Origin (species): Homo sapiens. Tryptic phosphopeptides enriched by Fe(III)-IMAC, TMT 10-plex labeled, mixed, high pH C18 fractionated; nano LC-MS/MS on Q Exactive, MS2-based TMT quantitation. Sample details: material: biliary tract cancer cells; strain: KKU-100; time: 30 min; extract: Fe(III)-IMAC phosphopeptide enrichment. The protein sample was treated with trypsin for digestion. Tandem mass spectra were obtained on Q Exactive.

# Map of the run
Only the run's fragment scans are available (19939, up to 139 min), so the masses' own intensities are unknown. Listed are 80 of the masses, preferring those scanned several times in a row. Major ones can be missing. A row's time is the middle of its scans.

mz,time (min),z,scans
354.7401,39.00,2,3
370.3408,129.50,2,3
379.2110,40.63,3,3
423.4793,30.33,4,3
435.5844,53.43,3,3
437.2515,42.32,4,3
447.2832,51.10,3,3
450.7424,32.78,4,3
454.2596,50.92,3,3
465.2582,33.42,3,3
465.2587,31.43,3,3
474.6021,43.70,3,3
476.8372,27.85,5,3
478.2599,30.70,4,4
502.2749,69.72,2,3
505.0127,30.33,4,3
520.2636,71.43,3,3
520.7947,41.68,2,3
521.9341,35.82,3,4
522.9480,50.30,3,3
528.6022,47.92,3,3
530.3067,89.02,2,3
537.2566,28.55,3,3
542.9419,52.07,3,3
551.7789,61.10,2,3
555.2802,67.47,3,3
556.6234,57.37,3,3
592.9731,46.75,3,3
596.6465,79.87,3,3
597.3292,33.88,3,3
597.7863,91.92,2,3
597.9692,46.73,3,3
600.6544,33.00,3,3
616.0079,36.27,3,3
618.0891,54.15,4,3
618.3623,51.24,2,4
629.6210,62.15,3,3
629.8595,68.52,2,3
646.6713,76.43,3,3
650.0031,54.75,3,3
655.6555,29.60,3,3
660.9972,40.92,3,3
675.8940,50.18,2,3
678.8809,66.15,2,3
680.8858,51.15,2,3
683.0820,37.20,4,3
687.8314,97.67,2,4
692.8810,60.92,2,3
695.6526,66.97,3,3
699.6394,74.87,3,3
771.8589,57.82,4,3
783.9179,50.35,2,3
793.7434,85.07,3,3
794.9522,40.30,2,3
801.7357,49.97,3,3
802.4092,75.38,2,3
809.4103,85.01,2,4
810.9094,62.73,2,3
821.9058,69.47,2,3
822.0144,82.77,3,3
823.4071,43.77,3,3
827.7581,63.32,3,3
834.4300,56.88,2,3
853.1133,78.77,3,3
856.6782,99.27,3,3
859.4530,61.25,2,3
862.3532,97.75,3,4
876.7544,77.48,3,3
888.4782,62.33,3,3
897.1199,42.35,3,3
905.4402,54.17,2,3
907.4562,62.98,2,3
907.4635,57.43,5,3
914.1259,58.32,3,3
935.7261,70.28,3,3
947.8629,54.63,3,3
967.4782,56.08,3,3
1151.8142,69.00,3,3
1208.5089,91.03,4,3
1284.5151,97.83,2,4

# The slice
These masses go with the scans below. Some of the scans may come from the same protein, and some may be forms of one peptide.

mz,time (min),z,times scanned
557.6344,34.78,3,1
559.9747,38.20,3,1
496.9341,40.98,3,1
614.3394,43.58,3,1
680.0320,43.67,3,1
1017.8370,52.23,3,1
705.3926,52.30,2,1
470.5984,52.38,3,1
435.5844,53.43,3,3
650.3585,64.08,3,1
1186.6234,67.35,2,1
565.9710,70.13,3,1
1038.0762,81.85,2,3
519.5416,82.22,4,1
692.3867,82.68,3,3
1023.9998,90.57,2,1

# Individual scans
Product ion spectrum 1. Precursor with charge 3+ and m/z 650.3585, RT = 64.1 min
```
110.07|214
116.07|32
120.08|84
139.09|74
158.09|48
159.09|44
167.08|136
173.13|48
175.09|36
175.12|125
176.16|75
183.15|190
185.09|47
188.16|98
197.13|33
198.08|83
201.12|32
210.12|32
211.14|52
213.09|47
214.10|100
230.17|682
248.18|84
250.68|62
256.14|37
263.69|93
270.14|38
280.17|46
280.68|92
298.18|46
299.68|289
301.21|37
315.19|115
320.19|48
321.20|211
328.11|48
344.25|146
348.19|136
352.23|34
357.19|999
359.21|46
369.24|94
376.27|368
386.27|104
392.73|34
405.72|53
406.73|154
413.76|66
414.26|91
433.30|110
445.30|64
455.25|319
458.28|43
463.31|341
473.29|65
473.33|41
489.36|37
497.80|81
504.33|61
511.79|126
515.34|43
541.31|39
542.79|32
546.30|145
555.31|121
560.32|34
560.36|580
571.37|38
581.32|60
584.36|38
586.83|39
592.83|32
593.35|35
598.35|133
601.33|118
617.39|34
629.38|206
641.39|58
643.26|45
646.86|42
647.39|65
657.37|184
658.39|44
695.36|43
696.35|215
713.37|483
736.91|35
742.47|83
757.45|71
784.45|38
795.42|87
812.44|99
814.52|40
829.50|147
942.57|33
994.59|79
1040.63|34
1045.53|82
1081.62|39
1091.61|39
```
Rank 1: (+229.16)-RPDDVPLSLS(+79.97)PSK(+229.16)
Assignment confidence: 95%
Close rivals: nothing close
Source protein: Leucine-rich repeat and WD repeat-containing protein 1 (LRWD1, Q9UFC0)
Fragment assignments: b4^2 at 357.19, intact tag at 230.17, y3 at 560.36, b4 at 713.37, y1 at 376.27, y2 at 463.31, b6^2 at 455.25, b3^2 at 299.68, b4-NH3 at 696.35, y4-H3PO4 at 629.38, internal PL-CO at 183.15, b5^2 at 406.73, y6-H3PO4 at 829.50, b8-H2O^2 at 546.30, internal PS-H2O at 167.08, b4-H2O^2 at 348.19, b3 at 598.35, b7^2 at 511.79, b8^2 at 555.31, y4-H3PO4^2 at 315.19, b1 at 386.27, b5 at 812.44, y3^2 at 280.68, b5-NH3 at 795.42, y5-H3PO4 at 742.47, y2-H2O at 445.30, b3-NH3 at 581.32, internal PL at 211.14, internal LS-CO at 173.13, internal PDD at 328.11, internal PS at 185.09, internal PD at 213.09, internal PLS-H2O at 280.17, internal PLS at 298.18, b8-H2O at 1091.61, a5 at 784.45, y7-H3PO4 at 942.57, internal VP at 197.13, internal LS at 201.12

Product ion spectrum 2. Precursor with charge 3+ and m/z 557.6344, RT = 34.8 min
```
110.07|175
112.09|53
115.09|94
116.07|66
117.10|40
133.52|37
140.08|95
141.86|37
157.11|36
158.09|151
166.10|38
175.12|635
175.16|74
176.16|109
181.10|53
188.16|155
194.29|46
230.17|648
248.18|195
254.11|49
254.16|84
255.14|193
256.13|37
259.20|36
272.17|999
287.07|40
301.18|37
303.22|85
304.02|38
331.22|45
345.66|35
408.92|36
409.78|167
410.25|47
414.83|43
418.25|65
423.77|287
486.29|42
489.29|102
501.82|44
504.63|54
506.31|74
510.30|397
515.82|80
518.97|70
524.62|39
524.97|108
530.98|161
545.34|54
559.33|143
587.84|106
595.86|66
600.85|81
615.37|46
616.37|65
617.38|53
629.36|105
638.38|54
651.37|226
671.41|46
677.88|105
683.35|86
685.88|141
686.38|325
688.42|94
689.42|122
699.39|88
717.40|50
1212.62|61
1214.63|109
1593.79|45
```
Rank 1: (+229.16)-TSAK(+229.16)PSSTT(+79.97)PR
Assignment confidence: 75%
Close rivals: (+229.16)-TSAK(+229.16)PSST(+79.97)TPR 20%
The peaks do not settle the modification site.
Source protein: Microtubule-associated protein 4 (MAP4, P27816)
Fragment assignments (top candidate): y2 at 272.17, intact tag at 230.17, y1 at 175.12, b4^2 at 423.77, b9-H3PO4^2 at 651.37, y2-NH3 at 255.14, y1-NH3 at 158.09, b7^2 at 559.33, parent-H3PO4^3 at 524.97, b3 at 489.29, a1 at 303.22, y2-H2O at 254.16, b8-H2O^2 at 600.85, b6^2 at 515.82, b2 at 418.25, R-NH3 immonium at 112.09, b1 at 331.22, y1-H2O at 157.11

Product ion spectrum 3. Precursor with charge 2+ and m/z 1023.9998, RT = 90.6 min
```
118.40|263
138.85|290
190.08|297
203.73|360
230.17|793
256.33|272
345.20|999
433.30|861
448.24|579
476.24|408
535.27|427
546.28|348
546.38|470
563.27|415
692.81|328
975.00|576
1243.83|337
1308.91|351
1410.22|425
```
Rank 1: (+229.16)-DMSPLS(+79.97)ETEMALGK(+229.16)
Assignment confidence: 55%
Close rivals: (+229.16)-DMSPLSET(+79.97)EMALGK(+229.16) 30%
The peaks do not settle the modification site.
Source protein: Microtubule-associated protein 4 (MAP4, P27816)
Fragment assignments (top candidate): b1 at 345.20, y2 at 433.30, intact tag at 230.17, a2 at 448.24, parent-H3PO4^2 at 975.00, y3 at 546.38, a3 at 535.27, b3 at 563.27, b2 at 476.24

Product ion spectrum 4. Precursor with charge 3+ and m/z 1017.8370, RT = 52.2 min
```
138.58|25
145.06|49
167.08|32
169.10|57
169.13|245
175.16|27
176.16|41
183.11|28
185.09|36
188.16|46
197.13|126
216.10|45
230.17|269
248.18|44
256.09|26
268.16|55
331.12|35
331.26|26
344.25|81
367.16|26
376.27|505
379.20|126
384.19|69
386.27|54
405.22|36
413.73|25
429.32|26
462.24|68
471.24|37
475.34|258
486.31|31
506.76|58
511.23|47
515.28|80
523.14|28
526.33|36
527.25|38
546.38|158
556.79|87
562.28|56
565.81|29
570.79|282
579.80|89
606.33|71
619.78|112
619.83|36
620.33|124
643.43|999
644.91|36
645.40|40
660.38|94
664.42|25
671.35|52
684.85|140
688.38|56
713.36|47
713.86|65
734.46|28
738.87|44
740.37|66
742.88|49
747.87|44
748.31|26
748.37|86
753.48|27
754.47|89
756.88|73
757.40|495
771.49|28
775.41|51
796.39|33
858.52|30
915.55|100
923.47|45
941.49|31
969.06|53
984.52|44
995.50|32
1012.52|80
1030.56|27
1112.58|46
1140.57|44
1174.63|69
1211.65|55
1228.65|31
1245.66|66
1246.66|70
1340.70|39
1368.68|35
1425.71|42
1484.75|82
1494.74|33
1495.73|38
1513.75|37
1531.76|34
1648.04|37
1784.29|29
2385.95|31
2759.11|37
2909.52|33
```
Rank 1: (+229.16)-RAC(+57.02)AS(+79.97)PSAQVEGSPVAGSDGSQPAVK(+229.16)
Assignment confidence: 90%
Close rivals: (+229.16)-RAC(+57.02)ASPS(+79.97)AQVEGSPVAGSDGSQPAVK(+229.16) 10%
The peaks do not settle the modification site.
Source protein: Leucine-rich repeat and WD repeat-containing protein 1 (LRWD1, Q9UFC0)
Fragment assignments (top candidate): y4 at 643.43, y1 at 376.27, b5-H3PO4 at 757.40, b9-H3PO4^2 at 570.79, intact tag at 230.17, y2 at 475.34, internal PV-CO at 169.13, y3 at 546.38, b11-H3PO4^2 at 684.85, b5-H3PO4^2 at 379.20, internal PV at 197.13, b10-H3PO4^2 at 620.33, b9^2 at 619.78, y7 at 915.55, a4 at 660.38, y5-NH3 at 754.47, b8-H3PO4 at 1012.52, b13-H3PO4^2 at 756.88, y11 iso1 at 1246.66, y10 at 1174.63, internal PSAQ at 384.19, y11 at 1245.66, b12-H3PO4^2 iso1 at 713.86, b8-H3PO4^2 at 506.76, internal PA at 169.10, b4 at 688.38, internal PVA at 268.16, b1 at 386.27, b4-NH3 at 671.35, internal GS at 145.06, b12-H3PO4^2 at 713.36, b7-H2O^2 at 511.23, internal SQ at 216.10, b9-H3PO4 at 1140.57, b12-H3PO4 at 1425.71, internal PVAGSD at 527.25, b7-H3PO4^2 at 471.24, internal PS at 185.09, internal AGSD at 331.12, b11-H3PO4 at 1368.68, internal PS-H2O at 167.08, y6 at 858.52, y5 at 771.49, y8 at 1030.56, a2 at 429.32

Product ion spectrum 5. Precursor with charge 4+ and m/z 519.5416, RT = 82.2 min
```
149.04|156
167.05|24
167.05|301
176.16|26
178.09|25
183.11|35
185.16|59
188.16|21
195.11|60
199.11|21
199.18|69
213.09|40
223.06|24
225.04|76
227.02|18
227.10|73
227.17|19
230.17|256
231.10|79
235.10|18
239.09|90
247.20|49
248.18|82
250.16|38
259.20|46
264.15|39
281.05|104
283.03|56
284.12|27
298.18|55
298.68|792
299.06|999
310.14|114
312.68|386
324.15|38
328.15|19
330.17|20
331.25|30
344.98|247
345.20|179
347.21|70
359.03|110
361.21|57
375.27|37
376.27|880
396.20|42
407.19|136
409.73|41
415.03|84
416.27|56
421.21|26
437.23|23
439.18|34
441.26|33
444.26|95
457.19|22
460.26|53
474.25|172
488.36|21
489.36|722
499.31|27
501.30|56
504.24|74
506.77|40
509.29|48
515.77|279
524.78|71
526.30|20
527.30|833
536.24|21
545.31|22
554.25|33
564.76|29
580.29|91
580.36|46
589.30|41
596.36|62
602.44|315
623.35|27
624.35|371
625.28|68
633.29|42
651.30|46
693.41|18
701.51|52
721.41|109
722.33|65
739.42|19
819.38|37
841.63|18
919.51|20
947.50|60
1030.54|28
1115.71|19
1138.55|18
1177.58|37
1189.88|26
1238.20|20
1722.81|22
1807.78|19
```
Rank 1: (+229.16)-DVT(+79.97)PPPETEVVLIK(+229.16)
Assignment confidence: 99%
Close rivals: nothing close
Source protein: Microtubule-associated protein 4 (MAP4, P27816)
Fragment assignments: y1 at 376.27, b3-H3PO4 at 527.30, y2 at 489.36, b4-H3PO4 at 624.35, y3 at 602.44, intact tag at 230.17, b1 at 345.20, internal PET-H2O at 310.14, b5-H3PO4 at 721.41, b2 at 444.26, b3 at 625.28, b4 at 722.33, b7-H3PO4 at 947.50, a2 at 416.27, y4 at 701.51, y8^2 at 580.36, internal PPPETE at 651.30, internal PPE at 324.15, b9-H3PO4 at 1177.58, b5 at 819.38, internal PPETE at 554.25, internal PPPE at 421.21, internal PETE at 457.19, internal TEV at 330.17, internal PET at 328.15

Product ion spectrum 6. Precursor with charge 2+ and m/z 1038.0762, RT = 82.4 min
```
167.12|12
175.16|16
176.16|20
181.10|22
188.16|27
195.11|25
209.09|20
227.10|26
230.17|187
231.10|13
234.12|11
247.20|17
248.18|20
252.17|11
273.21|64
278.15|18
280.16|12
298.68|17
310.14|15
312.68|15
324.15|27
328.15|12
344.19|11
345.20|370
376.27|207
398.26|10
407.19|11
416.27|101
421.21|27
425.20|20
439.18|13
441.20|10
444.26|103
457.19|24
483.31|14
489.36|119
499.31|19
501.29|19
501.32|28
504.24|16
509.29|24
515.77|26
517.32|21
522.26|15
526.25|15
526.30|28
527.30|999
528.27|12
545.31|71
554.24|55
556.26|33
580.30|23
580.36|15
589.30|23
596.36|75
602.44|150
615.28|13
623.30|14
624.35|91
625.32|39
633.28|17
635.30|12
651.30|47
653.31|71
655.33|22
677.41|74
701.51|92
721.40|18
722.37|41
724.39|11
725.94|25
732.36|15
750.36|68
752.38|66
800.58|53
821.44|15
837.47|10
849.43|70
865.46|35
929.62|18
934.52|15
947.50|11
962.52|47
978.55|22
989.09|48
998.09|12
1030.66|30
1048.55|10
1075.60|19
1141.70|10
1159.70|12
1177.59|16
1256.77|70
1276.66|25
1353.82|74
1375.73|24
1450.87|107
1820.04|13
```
The same neutral mass as scan 5, in a different charge state and at about the same time. Recurring here: that scan's b1, b2, y1, y2, y3, y4 and y8^2.
Rank 1: (+229.16)-DVT(+79.97)PPPETEVVLIK(+229.16)
Assignment confidence: 99%
Close rivals: nothing close
Source protein: Microtubule-associated protein 4 (MAP4, P27816)
Fragment assignments: b3-H3PO4 at 527.30, b1 at 345.20, y1 at 376.27, intact tag at 230.17, y3 at 602.44, y2 at 489.36, y11 at 1450.87, b2 at 444.26, a2 at 416.27, y4 at 701.51, b4-H3PO4 at 624.35, y10^2 at 677.41, y10 at 1353.82, internal PPETEV at 653.31, y9 at 1256.77, internal PPETE at 554.24, y5 at 800.58, parent-H3PO4^2 at 989.09, internal PPPETE at 651.30, internal PETEV at 556.26, y7 at 1030.66, internal PPE at 324.15, internal PPPE at 421.21, internal PE at 227.10, y11^2 at 725.94, internal PP at 195.11, b10-H3PO4 at 1276.66, b11-H3PO4 at 1375.73, internal PETE at 457.19, internal PETEVV at 655.33, internal PPET at 425.20, internal PE-H2O at 209.09, b5-H3PO4 at 721.40, y6 at 929.62, b9-H3PO4 at 1177.59, internal PPPET at 522.26, y8^2 at 580.36, internal PET-H2O at 310.14, internal ET at 231.10, internal PET at 328.15, y8 at 1159.70, internal PP-CO at 167.12, b7-H3PO4 at 947.50, b8-H3PO4 at 1048.55, y8-H2O at 1141.70

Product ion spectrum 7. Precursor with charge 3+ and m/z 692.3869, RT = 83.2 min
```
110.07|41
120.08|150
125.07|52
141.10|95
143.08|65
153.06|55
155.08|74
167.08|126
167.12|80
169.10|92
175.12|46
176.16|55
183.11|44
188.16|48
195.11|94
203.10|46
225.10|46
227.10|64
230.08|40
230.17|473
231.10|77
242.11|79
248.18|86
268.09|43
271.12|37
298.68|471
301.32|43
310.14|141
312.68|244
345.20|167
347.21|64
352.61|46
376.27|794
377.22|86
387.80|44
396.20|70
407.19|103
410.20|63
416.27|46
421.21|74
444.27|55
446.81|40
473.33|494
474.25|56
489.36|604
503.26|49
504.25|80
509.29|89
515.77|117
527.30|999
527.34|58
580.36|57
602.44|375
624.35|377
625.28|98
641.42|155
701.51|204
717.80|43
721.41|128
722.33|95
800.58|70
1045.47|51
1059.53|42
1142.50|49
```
Same neutral mass as scan 6, at another charge. The peaks in common include that scan's b1, b2, y1, y2, y3, y4, y5 and y8^2.
Rank 1: (+229.16)-DVT(+79.97)PPPETEVVLIK(+229.16)
Assignment confidence: 99%
Close rivals: nothing close
Source protein: Microtubule-associated protein 4 (MAP4, P27816)
Fragment assignments: b3-H3PO4 at 527.30, y1 at 376.27, y2 at 489.36, intact tag at 230.17, b4-H3PO4 at 624.35, y3 at 602.44, y4 at 701.51, b1 at 345.20, b5-H3PO4 at 721.41, b3 at 625.28, b4 at 722.33, internal PP at 195.11, internal PP-CO at 167.12, internal ET at 231.10, internal PPPE at 421.21, y5 at 800.58, internal PE at 227.10, y8^2 at 580.36, b2 at 444.27, b7 at 1045.47, internal ET-CO at 203.10, a2 at 416.27

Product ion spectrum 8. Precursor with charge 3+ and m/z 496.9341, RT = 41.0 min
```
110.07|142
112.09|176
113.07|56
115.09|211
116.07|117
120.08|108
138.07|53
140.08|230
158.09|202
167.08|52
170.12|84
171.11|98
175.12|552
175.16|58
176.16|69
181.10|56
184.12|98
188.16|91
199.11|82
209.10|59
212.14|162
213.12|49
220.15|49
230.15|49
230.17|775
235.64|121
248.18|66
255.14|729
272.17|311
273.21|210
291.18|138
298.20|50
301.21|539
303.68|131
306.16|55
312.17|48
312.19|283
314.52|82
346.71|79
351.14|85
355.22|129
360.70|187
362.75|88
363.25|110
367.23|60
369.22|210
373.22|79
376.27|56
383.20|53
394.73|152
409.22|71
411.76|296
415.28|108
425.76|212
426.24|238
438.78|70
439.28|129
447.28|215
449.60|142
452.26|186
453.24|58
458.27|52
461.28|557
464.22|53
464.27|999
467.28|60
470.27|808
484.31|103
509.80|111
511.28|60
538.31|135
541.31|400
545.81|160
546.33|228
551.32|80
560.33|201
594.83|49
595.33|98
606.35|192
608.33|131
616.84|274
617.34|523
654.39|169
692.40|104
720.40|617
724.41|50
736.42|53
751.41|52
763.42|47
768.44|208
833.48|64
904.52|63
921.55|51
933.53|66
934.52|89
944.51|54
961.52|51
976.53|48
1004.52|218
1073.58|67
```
Rank 1: (+229.16)-APS(+79.97)RNLAPTPR
Assignment confidence: 99%
Close rivals: nothing close
Source protein: Interferon regulatory factor 2-binding protein 1 (IRF2BP1, Q8IU81)
Fragment assignments: parent-H3PO4^3 at 464.27, y4 at 470.27, intact tag at 230.17, y2-NH3 at 255.14, b7-H3PO4^2 at 461.28, y1 at 175.12, b1 at 301.21, y5 at 541.31, y2 at 272.17, b4-H3PO4^2 at 312.19, b6-H3PO4^2 at 425.76, b5-H3PO4^2 at 369.22, a1 at 273.21, y7 at 768.44, y1-NH3 at 158.09, b9-H3PO4^2 at 560.33, y4-H2O at 452.26, R-NH3 immonium at 112.09, y6 at 654.39, y10-H3PO4^2 at 545.81, y4^2 at 235.64, b8-H3PO4^2 at 509.80, internal PT-CO at 171.11, internal PT at 199.11, y3 at 373.22, b3-H3PO4 at 467.28, y4-NH3 at 453.24, internal PT-H2O at 181.10, y7-NH3 at 751.41, b7-H3PO4 at 921.55

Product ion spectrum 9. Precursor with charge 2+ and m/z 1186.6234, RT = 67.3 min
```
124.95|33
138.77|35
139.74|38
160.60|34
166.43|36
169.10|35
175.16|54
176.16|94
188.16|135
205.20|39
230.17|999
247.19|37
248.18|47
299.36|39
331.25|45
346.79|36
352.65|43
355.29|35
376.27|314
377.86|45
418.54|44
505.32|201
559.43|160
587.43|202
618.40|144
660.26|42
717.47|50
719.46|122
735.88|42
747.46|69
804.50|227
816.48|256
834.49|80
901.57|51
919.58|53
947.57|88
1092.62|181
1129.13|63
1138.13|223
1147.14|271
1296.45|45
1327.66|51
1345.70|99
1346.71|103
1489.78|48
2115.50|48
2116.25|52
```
Rank 1: (+229.16)-K(+229.16)C(+57.02)S(+79.97)LPAEEDSVLEK(+229.16)
Assignment confidence: 99%
Close rivals: nothing close
Source protein: Microtubule-associated protein 4 (MAP4, P27816)
Fragment assignments: intact tag at 230.17, y1 at 376.27, b3-H3PO4 at 816.48, y5 at 804.50, b1 at 587.43, y2 at 505.32, a1 at 559.43, y3 at 618.40, a2 at 719.46, y10 iso1 at 1346.71, y10 at 1345.70, b2 at 747.46, y4 at 717.47, b9-H3PO4^2 at 735.88

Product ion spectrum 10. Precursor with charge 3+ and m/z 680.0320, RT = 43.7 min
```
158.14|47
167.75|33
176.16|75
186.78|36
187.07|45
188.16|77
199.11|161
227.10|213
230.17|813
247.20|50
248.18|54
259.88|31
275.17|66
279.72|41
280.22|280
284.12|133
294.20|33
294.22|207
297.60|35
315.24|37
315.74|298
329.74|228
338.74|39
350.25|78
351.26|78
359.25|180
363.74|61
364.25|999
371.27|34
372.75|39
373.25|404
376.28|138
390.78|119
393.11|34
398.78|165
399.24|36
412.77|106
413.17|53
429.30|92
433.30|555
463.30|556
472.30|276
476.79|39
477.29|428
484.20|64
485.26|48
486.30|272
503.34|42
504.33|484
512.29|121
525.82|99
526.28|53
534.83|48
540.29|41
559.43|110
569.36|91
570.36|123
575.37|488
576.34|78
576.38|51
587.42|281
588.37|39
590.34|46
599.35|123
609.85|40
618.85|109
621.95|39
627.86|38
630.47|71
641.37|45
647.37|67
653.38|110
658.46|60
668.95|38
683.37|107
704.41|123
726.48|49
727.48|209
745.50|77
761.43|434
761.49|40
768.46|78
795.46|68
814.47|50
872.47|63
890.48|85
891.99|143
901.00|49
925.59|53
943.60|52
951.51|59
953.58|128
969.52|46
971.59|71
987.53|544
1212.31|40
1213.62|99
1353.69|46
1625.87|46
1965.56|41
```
Rank 1: (+229.16)-K(+229.16)AS(+79.97)PEPEGEAAGK(+229.16)
Assignment confidence: 99%
Close rivals: nothing close
Source protein: Interferon regulatory factor 2-binding protein 1 (IRF2BP1, Q8IU81)
Fragment assignments: b3-H3PO4^2 at 364.25, intact tag at 230.17, y2 at 433.30, y8 at 987.53, y4 at 575.37, y3 at 504.33, y6 at 761.43, b5-H3PO4^2 at 477.29, b1 at 587.42, b2^2 at 329.74, internal PE at 227.10, b3-H3PO4 at 727.48, b1^2 at 294.22, internal PE-CO at 199.11, y1 at 376.28, internal PEG at 284.12, b5-H3PO4 at 953.58, y5 at 704.41, a1 at 559.43, b8-H3PO4^2 at 618.85, b9-H3PO4^2 at 683.37, b4-H3PO4^2 at 412.77, b6-H3PO4^2 at 525.82, y10 at 1213.62, y7 at 890.48, a2 at 630.47, parent-H3PO4^3 at 647.37, internal PEGEA at 484.20, y7-H2O at 872.47, b2 at 658.46, internal EPEG at 413.17, b5^2 at 526.28, y8-H2O^2 at 485.26, y8-H2O at 969.52, b7-H3PO4^2 at 590.34, y12-H3PO4 at 1353.69, internal EG at 187.07

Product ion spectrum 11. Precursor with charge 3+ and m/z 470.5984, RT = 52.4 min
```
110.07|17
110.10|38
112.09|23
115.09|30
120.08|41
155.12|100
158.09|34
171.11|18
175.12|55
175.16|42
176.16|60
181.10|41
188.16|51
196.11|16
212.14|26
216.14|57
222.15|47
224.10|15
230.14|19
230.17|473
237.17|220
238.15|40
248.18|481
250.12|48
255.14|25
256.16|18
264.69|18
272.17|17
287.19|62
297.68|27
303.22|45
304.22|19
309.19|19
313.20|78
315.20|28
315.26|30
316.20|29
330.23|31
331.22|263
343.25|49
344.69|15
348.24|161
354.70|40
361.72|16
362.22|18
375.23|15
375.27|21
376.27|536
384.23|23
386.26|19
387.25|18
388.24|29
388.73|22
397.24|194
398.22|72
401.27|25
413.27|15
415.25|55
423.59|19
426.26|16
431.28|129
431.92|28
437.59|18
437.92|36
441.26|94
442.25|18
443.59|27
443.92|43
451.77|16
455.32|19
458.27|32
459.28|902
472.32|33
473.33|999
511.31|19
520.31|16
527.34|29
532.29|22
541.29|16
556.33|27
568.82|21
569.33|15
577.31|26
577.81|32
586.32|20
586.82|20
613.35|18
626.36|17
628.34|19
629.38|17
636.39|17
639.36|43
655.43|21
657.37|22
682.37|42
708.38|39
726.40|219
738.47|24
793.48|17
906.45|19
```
Rank 1: (+229.16)-TQPTS(+79.97)LPK(+229.16)
Assignment confidence: 90%
Close rivals: (+229.16)-TQPT(+79.97)SLPK(+229.16) 10%
The peaks do not settle the modification site.
Source protein: Microtubule-associated protein 4 (MAP4, P27816)
Fragment assignments (top candidate): y2 at 473.33, b2 at 459.28, y1 at 376.27, intact tag at 230.17, b1 at 331.22, y2^2 at 237.17, b5-H3PO4 at 726.40, a2 at 431.28, b2-H2O at 441.26, a1 at 303.22, b4-H2O at 639.36, b3 at 556.33, b4 at 657.37, y4-H3PO4 at 655.43, y2-H2O at 455.32, b2-NH3 at 442.25, a4 at 629.38

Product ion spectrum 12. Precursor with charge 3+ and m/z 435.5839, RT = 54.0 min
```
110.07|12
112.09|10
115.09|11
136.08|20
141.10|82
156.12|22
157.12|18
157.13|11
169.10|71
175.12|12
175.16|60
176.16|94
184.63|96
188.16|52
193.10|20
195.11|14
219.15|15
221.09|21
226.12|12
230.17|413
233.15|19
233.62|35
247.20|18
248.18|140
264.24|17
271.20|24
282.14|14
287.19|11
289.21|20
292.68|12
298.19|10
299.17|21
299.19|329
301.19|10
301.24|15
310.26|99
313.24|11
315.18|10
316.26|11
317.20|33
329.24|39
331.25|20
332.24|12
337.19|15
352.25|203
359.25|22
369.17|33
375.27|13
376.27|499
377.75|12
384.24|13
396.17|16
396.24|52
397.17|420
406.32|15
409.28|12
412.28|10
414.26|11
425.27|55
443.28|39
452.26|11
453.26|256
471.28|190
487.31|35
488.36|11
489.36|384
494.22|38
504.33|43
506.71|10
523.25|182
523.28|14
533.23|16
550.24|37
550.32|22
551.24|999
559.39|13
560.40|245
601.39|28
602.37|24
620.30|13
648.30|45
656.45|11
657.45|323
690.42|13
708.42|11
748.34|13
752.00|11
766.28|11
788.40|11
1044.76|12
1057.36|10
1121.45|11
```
Rank 1: (+229.16)-S(+79.97)PGPPALK(+229.16)
Assignment confidence: 99%
Close rivals: nothing close
Source protein: Interferon regulatory factor 2-binding protein 1 (IRF2BP1, Q8IU81)
Fragment assignments: b3 at 551.24, y1 at 376.27, b1 at 397.17, intact tag at 230.17, y2 at 489.36, y4 at 657.45, b3-H3PO4 at 453.26, y3 at 560.40, a3 at 523.25, internal PA-CO at 141.10, internal PA at 169.10, b2-H3PO4 at 396.24, b4 at 648.30, b2 at 494.22, a1 at 369.17, b4-H3PO4 at 550.32, y1-NH3 at 359.25, b3-H2O at 533.23, internal PP at 195.11, a4 at 620.30, y5^2 at 377.75

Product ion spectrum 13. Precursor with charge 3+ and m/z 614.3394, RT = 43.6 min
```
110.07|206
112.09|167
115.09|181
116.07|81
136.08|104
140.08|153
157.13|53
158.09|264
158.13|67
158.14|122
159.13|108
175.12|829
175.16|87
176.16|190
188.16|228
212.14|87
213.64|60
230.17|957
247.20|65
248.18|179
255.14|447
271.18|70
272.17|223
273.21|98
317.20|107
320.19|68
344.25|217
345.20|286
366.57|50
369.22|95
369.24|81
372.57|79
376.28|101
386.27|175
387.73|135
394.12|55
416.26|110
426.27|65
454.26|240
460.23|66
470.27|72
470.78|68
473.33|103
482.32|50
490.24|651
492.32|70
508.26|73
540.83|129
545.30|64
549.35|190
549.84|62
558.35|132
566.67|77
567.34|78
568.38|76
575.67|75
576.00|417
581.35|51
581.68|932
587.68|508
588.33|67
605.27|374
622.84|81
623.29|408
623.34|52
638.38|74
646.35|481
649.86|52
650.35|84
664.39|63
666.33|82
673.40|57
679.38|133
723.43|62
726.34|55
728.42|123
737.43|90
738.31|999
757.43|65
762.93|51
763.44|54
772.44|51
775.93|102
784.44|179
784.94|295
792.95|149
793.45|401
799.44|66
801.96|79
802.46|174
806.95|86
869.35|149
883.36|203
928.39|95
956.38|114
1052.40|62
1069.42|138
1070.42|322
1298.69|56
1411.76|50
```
Rank 1: (+229.16)-RLS(+79.97)GK(+229.16)DTEQIR
Assignment confidence: 99%
Close rivals: nothing close
Source protein: Suppressor of fused homolog (SUFU, Q9UMX1)
Fragment assignments: intact tag at 230.17, parent-H3PO4^3 at 581.68, y1 at 175.12, y5 at 646.35, y1-NH3 at 158.09, b6-H3PO4^2 at 549.35, b1 at 386.27, R-NH3 immonium at 112.09, y10-H3PO4^2 at 679.38, b9-H3PO4^2 at 728.42, y3 at 416.26, y9-H3PO4^2 at 622.84, b3-H3PO4 at 568.38, y2-NH3 at 271.18, y8^2 at 588.33, y4 at 545.30, b8-H3PO4^2 at 664.39, b2-NH3 at 482.32

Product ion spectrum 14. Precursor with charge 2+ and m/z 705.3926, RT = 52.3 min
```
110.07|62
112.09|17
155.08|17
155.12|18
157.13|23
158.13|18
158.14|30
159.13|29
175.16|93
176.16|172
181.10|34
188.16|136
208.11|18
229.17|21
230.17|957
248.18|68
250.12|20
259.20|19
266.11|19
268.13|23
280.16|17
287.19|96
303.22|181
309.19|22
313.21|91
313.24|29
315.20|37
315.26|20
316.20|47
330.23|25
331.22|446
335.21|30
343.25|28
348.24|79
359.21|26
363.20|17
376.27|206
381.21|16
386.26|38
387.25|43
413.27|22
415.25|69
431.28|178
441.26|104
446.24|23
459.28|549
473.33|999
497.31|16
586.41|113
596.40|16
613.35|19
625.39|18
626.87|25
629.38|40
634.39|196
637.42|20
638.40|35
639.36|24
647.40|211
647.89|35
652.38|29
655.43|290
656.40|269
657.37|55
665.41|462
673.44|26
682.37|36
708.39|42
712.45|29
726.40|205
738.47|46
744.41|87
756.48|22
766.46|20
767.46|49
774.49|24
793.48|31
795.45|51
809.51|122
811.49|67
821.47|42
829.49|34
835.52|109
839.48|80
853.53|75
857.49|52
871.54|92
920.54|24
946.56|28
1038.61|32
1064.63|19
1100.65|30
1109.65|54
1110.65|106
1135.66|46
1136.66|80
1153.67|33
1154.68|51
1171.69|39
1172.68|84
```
Same neutral mass as scan 11, at another charge and at about the same time. The peaks in common include that scan's b1, b2, b4, y1 and y2.
Rank 1: (+229.16)-TQPTS(+79.97)LPK(+229.16)
Assignment confidence: 95%
Close rivals: nothing close
Source protein: Microtubule-associated protein 4 (MAP4, P27816)
Fragment assignments: y2 at 473.33, intact tag at 230.17, b2 at 459.28, b1 at 331.22, y4-H3PO4 at 655.43, parent-H3PO4^2 at 656.40, y1 at 376.27, b5-H3PO4 at 726.40, a1 at 303.22, a2 at 431.28, y3 at 586.41, b2-H2O at 441.26, b6-H3PO4 at 839.48, y6-H3PO4 at 853.53, b4 at 657.37, a4 at 629.38, b4-H2O at 639.36, y5-H3PO4 at 756.48

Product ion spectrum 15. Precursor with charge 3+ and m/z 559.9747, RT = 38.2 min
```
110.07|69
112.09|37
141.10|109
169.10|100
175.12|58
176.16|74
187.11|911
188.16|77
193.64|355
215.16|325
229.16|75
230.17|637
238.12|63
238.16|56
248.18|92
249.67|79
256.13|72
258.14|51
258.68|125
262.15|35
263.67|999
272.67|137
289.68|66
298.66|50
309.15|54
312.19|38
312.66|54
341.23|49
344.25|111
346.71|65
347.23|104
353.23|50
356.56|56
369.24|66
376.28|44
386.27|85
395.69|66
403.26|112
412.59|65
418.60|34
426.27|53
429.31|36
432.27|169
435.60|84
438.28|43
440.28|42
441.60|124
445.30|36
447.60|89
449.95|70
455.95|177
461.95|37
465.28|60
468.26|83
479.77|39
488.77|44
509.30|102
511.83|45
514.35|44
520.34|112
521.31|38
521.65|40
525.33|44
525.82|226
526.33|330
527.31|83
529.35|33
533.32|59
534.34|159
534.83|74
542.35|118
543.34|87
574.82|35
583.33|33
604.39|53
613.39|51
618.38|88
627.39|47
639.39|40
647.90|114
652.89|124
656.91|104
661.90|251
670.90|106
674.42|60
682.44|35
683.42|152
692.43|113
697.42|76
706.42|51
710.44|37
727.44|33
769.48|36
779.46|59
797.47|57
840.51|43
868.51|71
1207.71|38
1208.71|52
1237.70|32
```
Rank 1: (+229.16)-RAS(+79.97)PSK(+229.16)PASAPA
Assignment confidence: 98%
Close rivals: nothing close
Source protein: Microtubule-associated protein 4 (MAP4, P27816)
Fragment assignments: b3-H3PO4^2 at 263.67, y2 at 187.11, intact tag at 230.17, b1^2 at 193.64, b3-H3PO4 at 526.33, b9-H3PO4^2 at 661.90, b6-H3PO4^2 at 534.34, internal PSK(+229.16) at 542.35, y2-H2O at 169.10, b8-H3PO4^2 at 618.38, b1 at 386.27, parent-H3PO4^3 at 527.31, b10-H3PO4^2 at 697.42, b2^2 at 229.16, internal PAS at 256.13, b5-H2O^2 at 395.69, internal PAS-H2O at 238.12, internal PSK(+229.16)PAS at 797.47, b3^2 at 312.66, internal SK(+229.16)PA at 613.39, y3 at 258.14, b2-NH3 at 440.28, b4-H3PO4^2 at 312.19, internal PSK(+229.16)PA at 710.44, R-NH3 immonium at 112.09, a2 at 429.31, b6-NH3^2 at 574.82, b6^2 at 583.33

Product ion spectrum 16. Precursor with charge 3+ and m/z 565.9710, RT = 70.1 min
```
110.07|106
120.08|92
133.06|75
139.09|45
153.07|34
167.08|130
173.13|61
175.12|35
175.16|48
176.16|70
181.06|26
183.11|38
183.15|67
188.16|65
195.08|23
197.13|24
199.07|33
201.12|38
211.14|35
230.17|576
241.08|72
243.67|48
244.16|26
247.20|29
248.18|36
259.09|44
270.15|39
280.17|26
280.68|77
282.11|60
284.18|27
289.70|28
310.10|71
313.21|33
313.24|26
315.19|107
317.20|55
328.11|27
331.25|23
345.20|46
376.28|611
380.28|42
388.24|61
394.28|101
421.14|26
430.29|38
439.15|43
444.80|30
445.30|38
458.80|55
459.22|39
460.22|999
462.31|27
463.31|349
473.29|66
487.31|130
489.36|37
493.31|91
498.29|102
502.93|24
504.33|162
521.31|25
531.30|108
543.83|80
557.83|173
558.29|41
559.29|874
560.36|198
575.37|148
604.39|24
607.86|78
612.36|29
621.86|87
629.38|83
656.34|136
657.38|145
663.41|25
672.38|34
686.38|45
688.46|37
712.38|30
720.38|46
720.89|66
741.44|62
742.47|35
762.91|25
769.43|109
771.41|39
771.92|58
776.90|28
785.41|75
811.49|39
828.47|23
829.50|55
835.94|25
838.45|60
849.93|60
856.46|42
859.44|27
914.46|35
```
Compared with scan 1, this peptide measures about 253.16 Da lighter. Recurring here: that scan's y1, y2, y3 and y3^2. Moved by the same mass: that scan's b3 to 345.20 (b1 here), b4 to 460.22 (b2 here).
Rank 1: (+229.16)-DDVPLSLS(+79.97)PSK(+229.16)
Assignment confidence: 99%
Close rivals: nothing close
Source protein: Leucine-rich repeat and WD repeat-containing protein 1 (LRWD1, Q9UFC0)
Fragment assignments: b2 at 460.22, b3 at 559.29, y1 at 376.28, intact tag at 230.17, y2 at 463.31, y3 at 560.36, b4 at 656.34, b5 at 769.43, a3 at 531.30, y4-H3PO4^2 at 315.19, y4-H3PO4 at 629.38, y3^2 at 280.68, internal PL-CO at 183.15, a5 at 741.44, internal LS-CO at 173.13, b6-H2O at 838.45, a1 at 317.20, y6-H3PO4 at 829.50, b1 at 345.20, b6 at 856.46, internal LS-H2O at 183.11, internal LS at 201.12, y2-H2O at 445.30, y5-H3PO4 at 742.47, internal PL at 211.14, internal VP at 197.13, a6 at 828.47

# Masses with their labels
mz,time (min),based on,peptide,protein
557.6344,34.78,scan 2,(+229.16)-TSAK(+229.16)PSSTT(+79.97)PR (site uncertain),MAP4
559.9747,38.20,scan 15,(+229.16)-RAS(+79.97)PSK(+229.16)PASAPA,MAP4
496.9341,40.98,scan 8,(+229.16)-APS(+79.97)RNLAPTPR,IRF2BP1
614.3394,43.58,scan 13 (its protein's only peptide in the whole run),(+229.16)-RLS(+79.97)GK(+229.16)DTEQIR,SUFU (rests on one peptide)
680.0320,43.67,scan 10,(+229.16)-K(+229.16)AS(+79.97)PEPEGEAAGK(+229.16),IRF2BP1
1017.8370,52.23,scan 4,(+229.16)-RAC(+57.02)AS(+79.97)PSAQVEGSPVAGSDGSQPAVK(+229.16) (site uncertain),LRWD1
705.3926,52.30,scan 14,(+229.16)-TQPTS(+79.97)LPK(+229.16),MAP4
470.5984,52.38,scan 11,(+229.16)-TQPTS(+79.97)LPK(+229.16) (site uncertain),MAP4
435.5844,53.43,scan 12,(+229.16)-S(+79.97)PGPPALK(+229.16),IRF2BP1
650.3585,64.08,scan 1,(+229.16)-RPDDVPLSLS(+79.97)PSK(+229.16),LRWD1
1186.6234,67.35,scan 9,(+229.16)-K(+229.16)C(+57.02)S(+79.97)LPAEEDSVLEK(+229.16),MAP4
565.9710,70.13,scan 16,(+229.16)-DDVPLSLS(+79.97)PSK(+229.16),LRWD1
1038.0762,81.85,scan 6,(+229.16)-DVT(+79.97)PPPETEVVLIK(+229.16),MAP4
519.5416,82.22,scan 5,(+229.16)-DVT(+79.97)PPPETEVVLIK(+229.16),MAP4
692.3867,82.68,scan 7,(+229.16)-DVT(+79.97)PPPETEVVLIK(+229.16),MAP4
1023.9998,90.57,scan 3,(+229.16)-DMSPLS(+79.97)ETEMALGK(+229.16) (site uncertain),MAP4

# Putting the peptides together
- Scans 1, 4 and 16: 3 peptides of Leucine-rich repeat and WD repeat-containing protein 1 (LRWD1, Q9UFC0). These scans cover residues 234-272 of its 647 residues.
- Scans 2, 3, 5, 6, 7, 9, 11, 14 and 15: 6 peptides of Microtubule-associated protein 4 (MAP4, P27816). These scans cover residues 505-532, 634-647, 719-726, 785-796 and 909-919 of its 1152 residues.
- Scans 8, 10 and 12: 3 peptides of Interferon regulatory factor 2-binding protein 1 (IRF2BP1, Q8IU81). These scans cover residues 66-73, 369-379 and 382-394 of its 584 residues.